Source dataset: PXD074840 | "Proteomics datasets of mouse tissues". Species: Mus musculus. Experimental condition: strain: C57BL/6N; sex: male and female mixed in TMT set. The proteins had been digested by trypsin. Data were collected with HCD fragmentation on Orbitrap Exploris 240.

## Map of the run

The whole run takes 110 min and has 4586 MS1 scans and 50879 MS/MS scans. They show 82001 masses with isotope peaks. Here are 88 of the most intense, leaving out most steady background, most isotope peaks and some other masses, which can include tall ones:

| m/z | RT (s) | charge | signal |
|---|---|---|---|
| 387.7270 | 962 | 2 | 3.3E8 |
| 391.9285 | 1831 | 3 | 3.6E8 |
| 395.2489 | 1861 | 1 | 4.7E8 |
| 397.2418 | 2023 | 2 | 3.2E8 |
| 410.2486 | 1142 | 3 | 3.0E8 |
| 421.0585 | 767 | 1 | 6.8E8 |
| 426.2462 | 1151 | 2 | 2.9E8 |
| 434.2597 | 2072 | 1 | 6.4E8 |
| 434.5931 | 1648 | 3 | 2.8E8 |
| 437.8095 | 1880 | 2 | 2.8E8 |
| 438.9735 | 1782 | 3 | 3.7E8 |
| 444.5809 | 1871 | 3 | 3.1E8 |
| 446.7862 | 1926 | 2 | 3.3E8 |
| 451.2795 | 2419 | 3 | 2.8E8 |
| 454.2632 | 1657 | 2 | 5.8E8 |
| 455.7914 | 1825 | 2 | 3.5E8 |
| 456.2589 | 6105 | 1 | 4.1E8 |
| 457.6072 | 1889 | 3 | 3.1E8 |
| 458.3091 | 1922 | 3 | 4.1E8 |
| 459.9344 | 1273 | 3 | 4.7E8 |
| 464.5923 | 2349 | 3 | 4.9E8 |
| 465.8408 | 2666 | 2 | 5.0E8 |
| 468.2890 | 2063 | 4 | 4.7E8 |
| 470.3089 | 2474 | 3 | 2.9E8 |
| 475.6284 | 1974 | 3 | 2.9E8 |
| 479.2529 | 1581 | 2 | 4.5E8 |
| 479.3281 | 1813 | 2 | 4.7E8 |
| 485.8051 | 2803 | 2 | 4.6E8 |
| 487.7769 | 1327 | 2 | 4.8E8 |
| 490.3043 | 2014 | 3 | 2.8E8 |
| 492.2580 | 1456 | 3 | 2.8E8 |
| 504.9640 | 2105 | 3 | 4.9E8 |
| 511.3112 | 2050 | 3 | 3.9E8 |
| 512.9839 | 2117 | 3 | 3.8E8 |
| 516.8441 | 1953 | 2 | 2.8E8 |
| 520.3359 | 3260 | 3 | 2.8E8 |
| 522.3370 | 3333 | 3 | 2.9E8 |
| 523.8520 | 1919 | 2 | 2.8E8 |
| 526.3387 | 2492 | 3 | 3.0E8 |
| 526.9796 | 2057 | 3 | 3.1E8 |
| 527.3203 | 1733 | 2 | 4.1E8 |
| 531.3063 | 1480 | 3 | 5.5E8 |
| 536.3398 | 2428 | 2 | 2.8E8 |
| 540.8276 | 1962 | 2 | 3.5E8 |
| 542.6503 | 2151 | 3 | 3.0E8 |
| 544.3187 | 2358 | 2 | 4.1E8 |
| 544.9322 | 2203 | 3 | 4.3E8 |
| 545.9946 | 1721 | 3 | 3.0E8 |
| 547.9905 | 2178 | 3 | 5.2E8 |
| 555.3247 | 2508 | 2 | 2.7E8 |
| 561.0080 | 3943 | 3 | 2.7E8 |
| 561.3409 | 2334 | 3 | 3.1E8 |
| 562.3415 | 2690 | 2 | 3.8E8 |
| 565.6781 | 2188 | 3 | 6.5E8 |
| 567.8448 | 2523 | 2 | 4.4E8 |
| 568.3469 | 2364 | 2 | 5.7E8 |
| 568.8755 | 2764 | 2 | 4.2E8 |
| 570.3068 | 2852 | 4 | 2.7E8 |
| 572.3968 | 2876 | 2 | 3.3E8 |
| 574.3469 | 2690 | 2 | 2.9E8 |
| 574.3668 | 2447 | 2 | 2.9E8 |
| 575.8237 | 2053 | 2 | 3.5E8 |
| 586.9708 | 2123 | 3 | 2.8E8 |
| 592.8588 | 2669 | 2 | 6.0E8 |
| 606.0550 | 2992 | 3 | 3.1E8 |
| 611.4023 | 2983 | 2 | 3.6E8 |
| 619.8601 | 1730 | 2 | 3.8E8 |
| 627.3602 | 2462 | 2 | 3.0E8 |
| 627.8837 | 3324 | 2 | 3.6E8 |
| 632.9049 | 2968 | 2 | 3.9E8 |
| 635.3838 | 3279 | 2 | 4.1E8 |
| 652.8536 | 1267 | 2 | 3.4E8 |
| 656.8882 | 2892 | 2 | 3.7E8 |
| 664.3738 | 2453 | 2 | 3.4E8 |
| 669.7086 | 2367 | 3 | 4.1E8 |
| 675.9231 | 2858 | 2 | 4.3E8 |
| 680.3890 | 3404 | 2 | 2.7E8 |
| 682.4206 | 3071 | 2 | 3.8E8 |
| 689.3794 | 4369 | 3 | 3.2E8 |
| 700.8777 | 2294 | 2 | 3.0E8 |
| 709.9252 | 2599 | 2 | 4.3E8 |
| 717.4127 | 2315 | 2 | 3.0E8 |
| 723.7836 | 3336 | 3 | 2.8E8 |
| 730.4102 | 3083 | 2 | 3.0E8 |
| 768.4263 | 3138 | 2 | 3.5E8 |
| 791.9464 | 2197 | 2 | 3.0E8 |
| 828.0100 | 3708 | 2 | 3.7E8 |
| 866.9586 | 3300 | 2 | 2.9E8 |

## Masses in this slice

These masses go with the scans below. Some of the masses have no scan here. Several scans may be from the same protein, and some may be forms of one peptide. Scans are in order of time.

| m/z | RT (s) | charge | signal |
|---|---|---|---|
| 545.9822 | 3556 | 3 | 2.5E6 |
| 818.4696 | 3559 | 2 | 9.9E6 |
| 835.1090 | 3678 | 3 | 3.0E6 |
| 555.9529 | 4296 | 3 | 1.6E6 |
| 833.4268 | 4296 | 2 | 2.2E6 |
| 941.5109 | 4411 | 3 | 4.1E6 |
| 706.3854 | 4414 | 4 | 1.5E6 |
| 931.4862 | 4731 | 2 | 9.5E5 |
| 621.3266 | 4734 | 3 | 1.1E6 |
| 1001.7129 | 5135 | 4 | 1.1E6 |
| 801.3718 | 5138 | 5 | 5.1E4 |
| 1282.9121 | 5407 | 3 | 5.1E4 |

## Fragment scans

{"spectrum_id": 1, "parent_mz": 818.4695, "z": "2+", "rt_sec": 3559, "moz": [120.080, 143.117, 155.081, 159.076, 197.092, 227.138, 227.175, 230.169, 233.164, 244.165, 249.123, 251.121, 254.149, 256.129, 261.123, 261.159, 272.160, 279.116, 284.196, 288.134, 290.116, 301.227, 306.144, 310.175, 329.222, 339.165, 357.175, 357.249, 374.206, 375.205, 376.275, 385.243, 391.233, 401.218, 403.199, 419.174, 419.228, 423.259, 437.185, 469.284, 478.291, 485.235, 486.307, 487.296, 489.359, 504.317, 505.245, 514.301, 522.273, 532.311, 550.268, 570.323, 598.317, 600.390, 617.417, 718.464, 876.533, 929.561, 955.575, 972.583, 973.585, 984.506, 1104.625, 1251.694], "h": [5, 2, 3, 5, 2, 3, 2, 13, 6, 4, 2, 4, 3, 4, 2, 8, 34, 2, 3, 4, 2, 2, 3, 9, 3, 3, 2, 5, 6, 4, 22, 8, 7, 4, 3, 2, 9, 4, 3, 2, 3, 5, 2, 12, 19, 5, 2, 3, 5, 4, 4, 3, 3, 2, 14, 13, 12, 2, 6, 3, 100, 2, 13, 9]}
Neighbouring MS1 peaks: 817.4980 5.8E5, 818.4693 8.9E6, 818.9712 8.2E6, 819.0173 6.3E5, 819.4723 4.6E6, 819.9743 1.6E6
Annotation: y1 +K(+229.16) (376.275), y2 +L (489.359), y3 +Q (617.417), y4 +T (718.464), y6 +GT (876.533), y7 +P (973.585), y7^2 (487.296), y8 +M (1104.625), y9 +F (1251.694), b2 +TG (159.076), b3 +I (272.160), b4 +I (385.243), b5 +F (532.311), y3-17 (600.390), y7-18 (955.575), y7-18^2 (478.291), b3-18 (254.149), b5-18 (514.301), a3 (244.165), a4 (357.249), a5 (504.317), internal PG (155.081), internal II (227.175), internal IF-28 (233.164), internal FM-28 (251.121), internal PGT (256.129), internal IF (261.159), internal FM (279.116), internal GII (284.196), internal PGTT (357.175), internal PGTTQ (485.235), internal PGTTQL (598.317), immonium F (120.080), tag ion (230.169)
Best hit: TGIIFMPGTTQLK(+229.16)
Certainty: very high

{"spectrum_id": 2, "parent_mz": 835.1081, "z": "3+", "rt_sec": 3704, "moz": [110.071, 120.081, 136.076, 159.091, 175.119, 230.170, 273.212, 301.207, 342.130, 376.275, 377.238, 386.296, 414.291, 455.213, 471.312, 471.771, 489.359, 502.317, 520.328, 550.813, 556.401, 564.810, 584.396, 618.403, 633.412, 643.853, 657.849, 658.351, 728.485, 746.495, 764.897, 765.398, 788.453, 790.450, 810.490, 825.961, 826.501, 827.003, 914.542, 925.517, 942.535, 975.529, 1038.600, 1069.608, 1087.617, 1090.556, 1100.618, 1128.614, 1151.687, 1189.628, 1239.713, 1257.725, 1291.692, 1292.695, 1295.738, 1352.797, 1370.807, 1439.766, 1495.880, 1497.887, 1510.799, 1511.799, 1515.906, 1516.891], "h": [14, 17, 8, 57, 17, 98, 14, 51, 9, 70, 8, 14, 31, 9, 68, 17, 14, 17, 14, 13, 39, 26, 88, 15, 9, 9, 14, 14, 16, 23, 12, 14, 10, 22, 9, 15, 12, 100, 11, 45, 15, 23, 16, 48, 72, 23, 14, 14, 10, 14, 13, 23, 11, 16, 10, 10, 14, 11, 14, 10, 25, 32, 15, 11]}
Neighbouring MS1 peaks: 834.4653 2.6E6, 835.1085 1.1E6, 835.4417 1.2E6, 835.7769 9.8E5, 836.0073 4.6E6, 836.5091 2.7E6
Annotation: y1 +K(+229.16) (376.275), y2 +I (489.359), y3 +E (618.403), y5 +GD (790.450), y7 +GQ (975.529), y8 +N(+0.98) (1090.556), y9 +V (1189.628), b7 (942.535), b7^2 (471.771), b8 +W (1128.614), b8^2 (564.810), b9^2 +W (657.849), b11^2 +VN(+0.98) (764.897), a7 (914.542), a8 (1100.618), immonium F (120.081), immonium W (159.091), tag ion (230.170), b9^2 isotope (658.351), b11^2 isotope (765.398)
Best hit: (+229.16)-RGPSPAFWWVN(+0.98)GQGDEIK(+229.16)
Certainty: very high

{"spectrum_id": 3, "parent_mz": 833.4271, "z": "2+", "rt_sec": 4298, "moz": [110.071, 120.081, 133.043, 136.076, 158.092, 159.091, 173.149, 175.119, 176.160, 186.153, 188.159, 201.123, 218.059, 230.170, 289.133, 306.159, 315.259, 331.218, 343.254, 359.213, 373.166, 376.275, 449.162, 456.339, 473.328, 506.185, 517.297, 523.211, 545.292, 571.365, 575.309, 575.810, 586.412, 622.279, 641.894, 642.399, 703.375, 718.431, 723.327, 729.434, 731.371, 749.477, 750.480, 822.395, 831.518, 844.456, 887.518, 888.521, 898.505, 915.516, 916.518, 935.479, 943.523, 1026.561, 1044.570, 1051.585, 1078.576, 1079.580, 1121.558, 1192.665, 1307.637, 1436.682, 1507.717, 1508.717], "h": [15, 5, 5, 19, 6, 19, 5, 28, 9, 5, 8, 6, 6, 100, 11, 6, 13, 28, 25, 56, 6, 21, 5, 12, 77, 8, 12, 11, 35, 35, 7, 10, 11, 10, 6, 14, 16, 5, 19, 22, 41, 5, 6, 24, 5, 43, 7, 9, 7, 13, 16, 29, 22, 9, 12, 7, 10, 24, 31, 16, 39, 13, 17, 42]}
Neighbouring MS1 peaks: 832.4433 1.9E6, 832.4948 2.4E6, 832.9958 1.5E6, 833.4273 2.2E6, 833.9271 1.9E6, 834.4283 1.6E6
Annotation: y1 +R (175.119), y2 +M (306.159), y4 +GC(+57.02) (523.211), y5 +V (622.279), y6 +T (723.327), y7 +V (822.395), y8 +L (935.479), y9 +W (1121.558), y10 +W (1307.637), b1 +(+229.16)-E (359.213), b2 +W (545.292), b3 +W (731.371), b4 +L (844.456), b5 +V (943.523), b6 +T (1044.570), y1-17 (158.092), y2-17 (289.133), y3-17 (449.162), y4-17 (506.185), b6-18 (1026.561), a1 (331.218), a2 (517.297), a3 (703.375), internal VT (201.123), internal GC(+57.02) (218.059), internal WW (373.166), immonium C(cam) (133.043), immonium W (159.091), tag ion (230.170)
Best hit: (+229.16)-EWWLVTVGC(+57.02)MR
Certainty: very high

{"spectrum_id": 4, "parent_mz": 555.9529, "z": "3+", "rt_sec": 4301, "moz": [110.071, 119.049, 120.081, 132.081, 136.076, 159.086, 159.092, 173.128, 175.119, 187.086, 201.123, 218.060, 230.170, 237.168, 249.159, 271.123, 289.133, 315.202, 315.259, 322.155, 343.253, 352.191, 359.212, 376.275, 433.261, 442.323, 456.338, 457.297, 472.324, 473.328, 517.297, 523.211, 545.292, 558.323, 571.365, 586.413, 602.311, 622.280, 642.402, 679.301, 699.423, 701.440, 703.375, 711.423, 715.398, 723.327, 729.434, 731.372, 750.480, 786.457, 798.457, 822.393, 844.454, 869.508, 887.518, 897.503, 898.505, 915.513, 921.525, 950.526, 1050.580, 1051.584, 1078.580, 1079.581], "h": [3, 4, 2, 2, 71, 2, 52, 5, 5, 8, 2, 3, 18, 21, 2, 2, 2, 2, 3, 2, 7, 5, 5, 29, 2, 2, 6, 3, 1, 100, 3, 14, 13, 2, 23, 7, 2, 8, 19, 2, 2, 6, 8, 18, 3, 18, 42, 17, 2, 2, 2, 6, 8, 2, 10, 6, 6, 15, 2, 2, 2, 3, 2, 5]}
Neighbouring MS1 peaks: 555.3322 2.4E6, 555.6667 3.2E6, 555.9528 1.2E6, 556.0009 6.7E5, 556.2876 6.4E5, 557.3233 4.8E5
Same neutral mass as scan 3, at another charge and at about the same time. Shared peaks include scan 3's b2, b3, b4, y1, y4, y5, y6 and y7.
Annotation: y1 +R (175.119), y4 +GC(+57.02)M (523.211), y5 +V (622.280), y6 +T (723.327), y7 +V (822.393), b1 +(+229.16)-E (359.212), b2 +W (545.292), b3 +W (731.372), b4 +L (844.454), y2-17 (289.133), a2 (517.297), a3 (703.375), immonium W (159.092), tag ion (230.170)
Best hit: (+229.16)-EWWLVTVGC(+57.02)MR
Certainty: very high

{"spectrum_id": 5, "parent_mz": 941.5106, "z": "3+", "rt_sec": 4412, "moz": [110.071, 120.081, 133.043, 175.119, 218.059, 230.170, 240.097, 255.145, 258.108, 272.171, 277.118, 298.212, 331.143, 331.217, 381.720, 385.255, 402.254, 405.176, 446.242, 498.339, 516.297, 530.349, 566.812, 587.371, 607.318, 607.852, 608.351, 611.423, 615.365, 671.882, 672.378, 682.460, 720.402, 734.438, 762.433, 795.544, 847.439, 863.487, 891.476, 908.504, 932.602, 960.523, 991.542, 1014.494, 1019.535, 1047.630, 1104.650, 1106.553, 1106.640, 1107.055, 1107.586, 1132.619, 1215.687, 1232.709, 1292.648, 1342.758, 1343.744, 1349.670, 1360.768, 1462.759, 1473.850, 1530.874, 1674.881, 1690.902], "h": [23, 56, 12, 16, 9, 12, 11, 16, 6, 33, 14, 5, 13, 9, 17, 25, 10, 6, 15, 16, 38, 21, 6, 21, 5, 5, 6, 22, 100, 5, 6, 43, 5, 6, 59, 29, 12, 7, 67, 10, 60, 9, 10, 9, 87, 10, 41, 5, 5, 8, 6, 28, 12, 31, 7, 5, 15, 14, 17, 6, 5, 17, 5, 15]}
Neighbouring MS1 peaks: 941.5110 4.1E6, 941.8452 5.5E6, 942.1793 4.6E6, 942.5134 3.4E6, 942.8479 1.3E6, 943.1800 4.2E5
Annotation: y1 +R (175.119), y2 +P (272.171), y3 +L (385.255), y4 +I (498.339), y5 +L (611.423), y6 +A (682.460), y7 +L (795.544), y8 +H (932.602), y9 +D (1047.630), y10 +G (1104.650), y11 +Q (1232.709), y12 +Q (1360.768), y13 +L (1473.850), y14 +G (1530.874), y15 +C(+57.02) (1690.902), b1 +(+229.16)-T (331.217), b2 +A (402.254), b3 +N (516.297), b4 +V (615.365), b5 +F (762.433), b6 +E (891.476), b7 +Q (1019.535), b8 +I (1132.619), b9 +C(+57.02) (1292.648), b10 +G (1349.670), b11 +L (1462.759), b16^2 (1014.494), b18^2 +LA (1106.553), y2-17 (255.145), y11-17 (1215.687), y11-18^2 (607.852), y11-17^2 (608.351), y12-18 (1342.758), y12-17 (1343.744), y12-18^2 (671.882), y12-17^2 (672.378), a4 (587.371), a5 (734.438), a6 (863.487), a7 (991.542), internal C(+57.02)G (218.059), internal EQ-18 (240.097), internal EQ (258.108), internal FE (277.118), internal LAL (298.212), internal IC(+57.02)G (331.143), internal FEQ (405.176), immonium H (110.071), immonium F (120.081), immonium C(cam) (133.043), tag ion (230.170), b18^2 isotope (1107.055)
Best hit: (+229.16)-TANVFEQIC(+57.02)GLQQGDHLALILPR
Certainty: very high

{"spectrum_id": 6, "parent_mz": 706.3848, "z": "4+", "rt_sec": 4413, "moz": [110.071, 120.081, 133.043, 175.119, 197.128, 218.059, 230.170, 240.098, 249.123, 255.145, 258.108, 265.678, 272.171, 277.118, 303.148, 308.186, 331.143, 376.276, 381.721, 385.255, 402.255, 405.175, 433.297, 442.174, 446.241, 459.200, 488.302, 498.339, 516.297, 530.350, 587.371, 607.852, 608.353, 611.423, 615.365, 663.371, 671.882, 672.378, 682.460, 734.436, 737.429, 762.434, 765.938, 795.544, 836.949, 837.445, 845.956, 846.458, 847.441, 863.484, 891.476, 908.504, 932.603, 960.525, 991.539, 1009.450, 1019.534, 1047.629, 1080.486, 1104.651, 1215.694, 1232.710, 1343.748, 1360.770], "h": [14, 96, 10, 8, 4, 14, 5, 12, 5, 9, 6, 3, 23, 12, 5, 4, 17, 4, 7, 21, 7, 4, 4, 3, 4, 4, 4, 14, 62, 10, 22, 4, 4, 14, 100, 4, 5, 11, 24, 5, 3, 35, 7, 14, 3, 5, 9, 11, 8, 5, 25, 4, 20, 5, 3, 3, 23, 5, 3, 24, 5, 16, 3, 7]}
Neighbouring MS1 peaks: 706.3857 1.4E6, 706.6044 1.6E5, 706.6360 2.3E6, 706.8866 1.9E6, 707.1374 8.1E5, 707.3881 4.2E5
The same neutral mass as scan 5, at another charge and at about the same time. Shared peaks include that scan's y5, y6, y7, y8, y9, y10, y11 and y12.
Annotation: y1 +R (175.119), y2 +P (272.171), y3 +L (385.255), y4 +I (498.339), y5 +L (611.423), y6 +A (682.460), y7 +L (795.544), y8 +H (932.603), y9 +D (1047.629), y10 +G (1104.651), y11 +Q (1232.710), y12 +Q (1360.770), y13^2 +L (737.429), y14^2 +G (765.938), y15^2 +C(+57.02) (845.956), b2 +(+229.16)-TA (402.255), b3 +N (516.297), b4 +V (615.365), b5 +F (762.434), b6 +E (891.476), b7 +Q (1019.534), y2-17 (255.145), y11-18^2 (607.852), y12-17 (1343.748), y12-18^2 (671.882), y12-17^2 (672.378), y15-18^2 (836.949), y15-17^2 (837.445), a3 (488.302), a4 (587.371), a5 (734.436), a6 (863.484), a7 (991.539), internal C(+57.02)G (218.059), internal EQ-18 (240.098), internal FE-28 (249.123), internal EQ (258.108), internal FE (277.118), internal IC(+57.02)G (331.143), internal FEQ (405.175), internal QIC(+57.02)G (459.200), immonium H (110.071), immonium F (120.081), immonium C(cam) (133.043), tag ion (230.170), y11-18^2 isotope (608.353), y15^2 isotope (846.458)
Best hit: (+229.16)-TANVFEQIC(+57.02)GLQQGDHLALILPR
Certainty: very high

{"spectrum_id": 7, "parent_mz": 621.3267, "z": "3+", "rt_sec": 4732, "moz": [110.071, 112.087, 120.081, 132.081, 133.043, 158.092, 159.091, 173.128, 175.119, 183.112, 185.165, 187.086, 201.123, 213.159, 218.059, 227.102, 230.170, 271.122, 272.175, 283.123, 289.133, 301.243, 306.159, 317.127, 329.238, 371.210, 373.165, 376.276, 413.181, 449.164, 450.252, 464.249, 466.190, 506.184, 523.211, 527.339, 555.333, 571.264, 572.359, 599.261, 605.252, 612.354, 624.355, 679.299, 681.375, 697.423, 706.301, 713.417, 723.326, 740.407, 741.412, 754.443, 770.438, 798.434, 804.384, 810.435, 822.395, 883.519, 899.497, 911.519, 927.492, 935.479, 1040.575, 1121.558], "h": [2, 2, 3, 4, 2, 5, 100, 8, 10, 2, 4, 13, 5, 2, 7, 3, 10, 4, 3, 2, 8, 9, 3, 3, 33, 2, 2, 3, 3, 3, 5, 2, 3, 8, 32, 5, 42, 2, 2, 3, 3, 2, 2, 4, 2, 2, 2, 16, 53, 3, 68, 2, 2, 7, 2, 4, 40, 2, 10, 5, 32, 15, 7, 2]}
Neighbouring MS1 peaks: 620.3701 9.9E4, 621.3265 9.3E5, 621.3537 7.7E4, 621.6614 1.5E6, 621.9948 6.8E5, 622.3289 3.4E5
Against scan 3, the neutral mass is about 196.12 Da heavier. Recurring here: that scan's y1, y2, y4, y6, y7, y8 and y9. Moved by the same mass: scan 3's b1 to 555.333 (b3 here), b2 to 741.412 (b4 here), b3 to 927.492 (b5 here), b4 to 1040.575 (b6 here).
Annotation: y1 +R (175.119), y2 +M (306.159), y3 +C(+57.02) (466.190), y4 +G (523.211), y6 +TV (723.326), y7 +V (822.395), y8 +L (935.479), y9 +W (1121.558), b1 +(+229.16)-V (329.238), b3 +PE (555.333), b4 +W (741.412), b5 +W (927.492), b6 +L (1040.575), y1-17 (158.092), y2-17 (289.133), y3-17 (449.164), y4-17 (506.184), y5-17 (605.252), y6-17 (706.301), y7-18 (804.384), a1 (301.243), a3 (527.339), a4 (713.417), a5 (899.497), internal VT-28 (173.128), internal VT-18 (183.112), internal LV-28 (185.165), internal VT (201.123), internal LV (213.159), internal GC(+57.02) (218.059), internal PE (227.102), internal VGC(+57.02) (317.127), internal WW (373.165), internal PEW (413.181), internal PEWW (599.261), immonium R-17 (112.087), immonium C(cam) (133.043), immonium W (159.091), tag ion (230.170)
Best hit: (+229.16)-VPEWWLVTVGC(+57.02)MR
Certainty: very high

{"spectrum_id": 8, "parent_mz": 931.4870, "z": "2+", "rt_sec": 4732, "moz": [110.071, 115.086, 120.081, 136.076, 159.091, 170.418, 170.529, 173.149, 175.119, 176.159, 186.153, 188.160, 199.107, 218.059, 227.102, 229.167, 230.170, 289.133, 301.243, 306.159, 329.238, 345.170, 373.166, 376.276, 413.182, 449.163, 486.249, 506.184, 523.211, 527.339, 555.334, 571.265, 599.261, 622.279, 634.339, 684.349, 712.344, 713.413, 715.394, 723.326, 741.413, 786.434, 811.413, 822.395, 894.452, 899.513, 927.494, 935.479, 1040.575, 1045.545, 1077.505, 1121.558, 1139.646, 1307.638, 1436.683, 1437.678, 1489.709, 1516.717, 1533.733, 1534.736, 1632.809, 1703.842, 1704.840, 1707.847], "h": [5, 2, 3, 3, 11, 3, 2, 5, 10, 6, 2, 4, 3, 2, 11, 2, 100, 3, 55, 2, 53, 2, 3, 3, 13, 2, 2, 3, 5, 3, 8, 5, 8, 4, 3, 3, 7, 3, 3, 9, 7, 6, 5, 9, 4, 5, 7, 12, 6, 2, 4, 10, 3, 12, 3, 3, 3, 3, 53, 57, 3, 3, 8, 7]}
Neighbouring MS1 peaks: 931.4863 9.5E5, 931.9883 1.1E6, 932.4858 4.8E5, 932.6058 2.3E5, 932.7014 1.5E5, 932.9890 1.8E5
The same neutral mass as scan 7, at another charge and at about the same time. Recurring here: that scan's b6, y1, y2, y4, y6, y7, y8 and y9.
Annotation: y1 +R (175.119), y2 +M (306.159), y4 +GC(+57.02) (523.211), y5 +V (622.279), y6 +T (723.326), y7 +V (822.395), y8 +L (935.479), y9 +W (1121.558), y10 +W (1307.638), y11 +E (1436.683), y12 +P (1533.733), b1 +(+229.16)-V (329.238), b3 +PE (555.334), b4 +W (741.413), b5 +W (927.494), b6 +L (1040.575), b7 +V (1139.646), y2-17 (289.133), y3-17 (449.163), y4-17 (506.184), y12-17 (1516.717), a1 (301.243), a3 (527.339), a4 (713.413), internal PE-28 (199.107), internal GC(+57.02) (218.059), internal PE (227.102), internal WW-28 (345.170), internal WW (373.166), internal PEW (413.182), internal WWL (486.249), internal PEWW (599.261), internal PEWWL (712.344), internal PEWWLV (811.413), immonium W (159.091), tag ion (230.170), y11 isotope (1437.678), y12 isotope (1534.736)
Best hit: (+229.16)-VPEWWLVTVGC(+57.02)MR
Certainty: very high

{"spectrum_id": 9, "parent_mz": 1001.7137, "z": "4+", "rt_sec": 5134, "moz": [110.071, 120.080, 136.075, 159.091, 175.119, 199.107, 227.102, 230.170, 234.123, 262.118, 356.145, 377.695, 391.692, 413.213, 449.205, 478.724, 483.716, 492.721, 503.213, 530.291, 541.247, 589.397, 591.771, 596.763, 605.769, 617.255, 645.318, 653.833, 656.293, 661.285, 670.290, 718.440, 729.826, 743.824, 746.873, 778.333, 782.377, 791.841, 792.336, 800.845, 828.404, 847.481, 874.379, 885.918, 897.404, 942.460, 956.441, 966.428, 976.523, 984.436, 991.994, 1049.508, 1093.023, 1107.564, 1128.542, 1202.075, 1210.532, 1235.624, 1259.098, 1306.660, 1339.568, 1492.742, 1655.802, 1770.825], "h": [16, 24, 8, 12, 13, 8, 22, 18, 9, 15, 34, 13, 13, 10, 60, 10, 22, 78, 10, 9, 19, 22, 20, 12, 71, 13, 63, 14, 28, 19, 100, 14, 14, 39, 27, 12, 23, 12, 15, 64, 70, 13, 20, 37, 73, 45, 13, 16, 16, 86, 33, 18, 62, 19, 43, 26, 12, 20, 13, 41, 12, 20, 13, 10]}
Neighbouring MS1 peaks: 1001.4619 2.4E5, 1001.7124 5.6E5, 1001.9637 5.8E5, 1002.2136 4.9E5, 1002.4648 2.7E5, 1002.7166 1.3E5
Annotation: y1 +R (175.119), y3 +GK(+229.16) (589.397), y4 +E (718.440), y5 +E (847.481), y6 +E (976.523), y7 +M (1107.564), y8 +Q (1235.624), y9 +A (1306.660), y9^2 (653.833), y10 +W (1492.742), y10^2 (746.873), y11 +Y (1655.802), y11^2 (828.404), y12 +D (1770.825), y12^2 (885.918), y13^2 +L (942.460), y14^2 +V (991.994), y15^2 +D (1049.508), y16^2 +S (1093.023), y17^2 +A (1128.542), y18^2 +F (1202.075), y19^2 +N (1259.098), b2 +(+229.16)-WN (530.291), b3 +D (645.318), b4 +H (782.377), b4^2 (391.692), b5 +D (897.404), b5^2 (449.205), b6 +S (984.436), b6^2 (492.721), b7^2 +P (541.247), b8 +E (1210.532), b8^2 (605.769), b9 +E (1339.568), b9^2 (670.290), b10^2 +F (743.824), b11^2 +N (800.845), b12^2 +F (874.379), b6-18 (966.428), b6-18^2 (483.716), b8-18^2 (596.763), b9-18^2 (661.285), b11-18^2 (791.841), b11-17^2 (792.336), a6 (956.441), internal PE-28 (199.107), internal PE (227.102), internal FN-28 (234.123), internal FN (262.118), internal PEE (356.145), internal PEEF (503.213), internal PEEFN (617.255), immonium H (110.071), immonium F (120.080), immonium Y (136.075), immonium W (159.091), tag ion (230.170)
Best hit: (+229.16)-WNDHDSPEEFNFASDVLDYWAQMEEEGK(+229.16)R picked at isotope +1
Certainty: high

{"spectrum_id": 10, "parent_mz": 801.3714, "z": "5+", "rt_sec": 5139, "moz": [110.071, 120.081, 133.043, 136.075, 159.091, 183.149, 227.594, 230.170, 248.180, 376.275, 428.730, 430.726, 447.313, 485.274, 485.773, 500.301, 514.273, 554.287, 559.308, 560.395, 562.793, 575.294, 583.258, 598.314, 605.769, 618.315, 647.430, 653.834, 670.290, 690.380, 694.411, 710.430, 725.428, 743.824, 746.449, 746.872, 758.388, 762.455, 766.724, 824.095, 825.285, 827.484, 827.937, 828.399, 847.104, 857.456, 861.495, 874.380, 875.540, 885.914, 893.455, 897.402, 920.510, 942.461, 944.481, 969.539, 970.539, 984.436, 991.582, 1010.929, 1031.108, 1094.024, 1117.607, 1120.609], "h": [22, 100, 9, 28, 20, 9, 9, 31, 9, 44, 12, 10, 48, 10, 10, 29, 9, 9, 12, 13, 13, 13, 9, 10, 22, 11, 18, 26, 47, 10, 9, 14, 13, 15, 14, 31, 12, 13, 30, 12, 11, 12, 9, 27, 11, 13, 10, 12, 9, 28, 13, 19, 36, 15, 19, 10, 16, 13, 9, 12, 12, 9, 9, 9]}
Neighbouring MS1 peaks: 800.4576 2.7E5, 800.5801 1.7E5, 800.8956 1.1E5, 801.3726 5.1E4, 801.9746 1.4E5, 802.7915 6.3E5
Annotation: y7^2 (554.287), y8^2 +Q (618.315), y9^2 +A (653.834), y10^2 +W (746.872), y11^2 +Y (828.399), y12^2 +D (885.914), y13^2 +L (942.461), b5 (897.402), b6 +S (984.436), b8^2 +PE (605.769), b9^2 +E (670.290), b10^2 +F (743.824), b12^2 +NF (874.380), b15^2 +ASD (1010.929), immonium H (110.071), immonium F (120.081), immonium Y (136.075), immonium W (159.091), tag ion (230.170)
Best hit: (+229.16)-WNDHDSPEEFNFASDVLDYWAQMEEEGK(+229.16)R
Certainty: very high

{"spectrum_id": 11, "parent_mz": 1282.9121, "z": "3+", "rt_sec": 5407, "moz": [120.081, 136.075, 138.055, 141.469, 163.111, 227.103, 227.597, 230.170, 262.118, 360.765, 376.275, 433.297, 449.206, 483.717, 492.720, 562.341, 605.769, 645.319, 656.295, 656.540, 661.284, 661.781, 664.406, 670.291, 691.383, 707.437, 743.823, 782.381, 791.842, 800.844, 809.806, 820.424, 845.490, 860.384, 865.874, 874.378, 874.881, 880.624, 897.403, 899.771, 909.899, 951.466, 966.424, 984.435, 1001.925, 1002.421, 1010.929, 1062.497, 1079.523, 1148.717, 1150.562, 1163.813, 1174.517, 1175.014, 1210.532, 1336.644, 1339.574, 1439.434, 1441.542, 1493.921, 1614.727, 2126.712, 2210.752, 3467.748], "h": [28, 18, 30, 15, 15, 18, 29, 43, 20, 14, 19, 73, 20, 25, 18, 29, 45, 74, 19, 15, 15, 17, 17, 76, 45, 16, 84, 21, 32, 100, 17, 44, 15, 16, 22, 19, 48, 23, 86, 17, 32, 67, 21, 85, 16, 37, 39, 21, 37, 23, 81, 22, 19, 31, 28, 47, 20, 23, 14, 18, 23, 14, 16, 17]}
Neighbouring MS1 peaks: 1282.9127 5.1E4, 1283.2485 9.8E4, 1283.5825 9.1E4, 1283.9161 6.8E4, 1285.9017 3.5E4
Against scan 10, the neutral mass is about 156.11 Da lighter. Recurring here: that scan's b5, b6, b8^2, b9^2, b10^2, b12^2 and b15^2.
Annotation: y1 +K(+229.16) (376.275), y2 +G (433.297), y3 +E (562.341), y4 +E (691.383), y5 +E (820.424), y6 +M (951.466), y7 +Q (1079.523), y8 +A (1150.562), y9 +W (1336.644), y11 +DY (1614.727), b3 +(+229.16)-WND (645.319), b4 +H (782.381), b5 +D (897.403), b5^2 (449.206), b6 +S (984.435), b6^2 (492.720), b8 +PE (1210.532), b8^2 (605.769), b9 +E (1339.574), b9^2 (670.291), b10^2 +F (743.823), b11^2 +N (800.844), b12^2 +F (874.378), b13^2 +A (909.899), b15^2 +SD (1010.929), b18^2 +VLD (1174.517), y7-17 (1062.497), b6-18 (966.424), b6-18^2 (483.717), b9-18^2 (661.284), b9-17^2 (661.781), b11-18^2 (791.842), b12-17^2 (865.874), b15-18^2 (1001.925), b15-17^2 (1002.421), internal PE (227.103), internal FN (262.118), immonium F (120.081), immonium Y (136.075), tag ion (230.170), b18^2 isotope (1175.014)
Best hit: (+229.16)-WNDHDSPEEFNFASDVLDYWAQMEEEGK(+229.16)
Certainty: very high

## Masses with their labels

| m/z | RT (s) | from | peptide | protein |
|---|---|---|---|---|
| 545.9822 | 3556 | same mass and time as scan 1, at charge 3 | TGIIFMPGTTQLK(+229.16) | Acsm1 |
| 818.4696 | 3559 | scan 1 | TGIIFMPGTTQLK(+229.16) | Acsm1 |
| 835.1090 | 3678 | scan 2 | (+229.16)-RGPSPAFWWVN(+0.98)GQGDEIK(+229.16) | Acsm1 |
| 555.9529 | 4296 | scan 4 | (+229.16)-EWWLVTVGC(+57.02)MR | Acsm1 |
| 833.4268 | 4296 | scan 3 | (+229.16)-EWWLVTVGC(+57.02)MR | Acsm1 |
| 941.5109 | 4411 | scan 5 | (+229.16)-TANVFEQIC(+57.02)GLQQGDHLALILPR | Acsm1 |
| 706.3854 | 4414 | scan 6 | (+229.16)-TANVFEQIC(+57.02)GLQQGDHLALILPR | Acsm1 |
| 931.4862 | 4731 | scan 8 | (+229.16)-VPEWWLVTVGC(+57.02)MR | Acsm1 |
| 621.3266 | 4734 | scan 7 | (+229.16)-VPEWWLVTVGC(+57.02)MR | Acsm1 |
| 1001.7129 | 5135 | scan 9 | (+229.16)-WNDHDSPEEFNFASDVLDYWAQMEEEGK(+229.16)R picked at isotope +1 | Acsm1 |
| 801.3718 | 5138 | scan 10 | (+229.16)-WNDHDSPEEFNFASDVLDYWAQMEEEGK(+229.16)R | Acsm1 |
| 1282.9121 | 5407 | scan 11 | (+229.16)-WNDHDSPEEFNFASDVLDYWAQMEEEGK(+229.16) | Acsm1 |

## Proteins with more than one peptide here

- Scans 1, 2, 3, 4, 5, 6, 7, 8, 9, 10 and 11: 7 peptides of Acyl-coenzyme A synthetase ACSM1, mitochondrial (Acsm1, Q91VA0). These scans cover residues 36-81 and 94-142 of its 573 residues.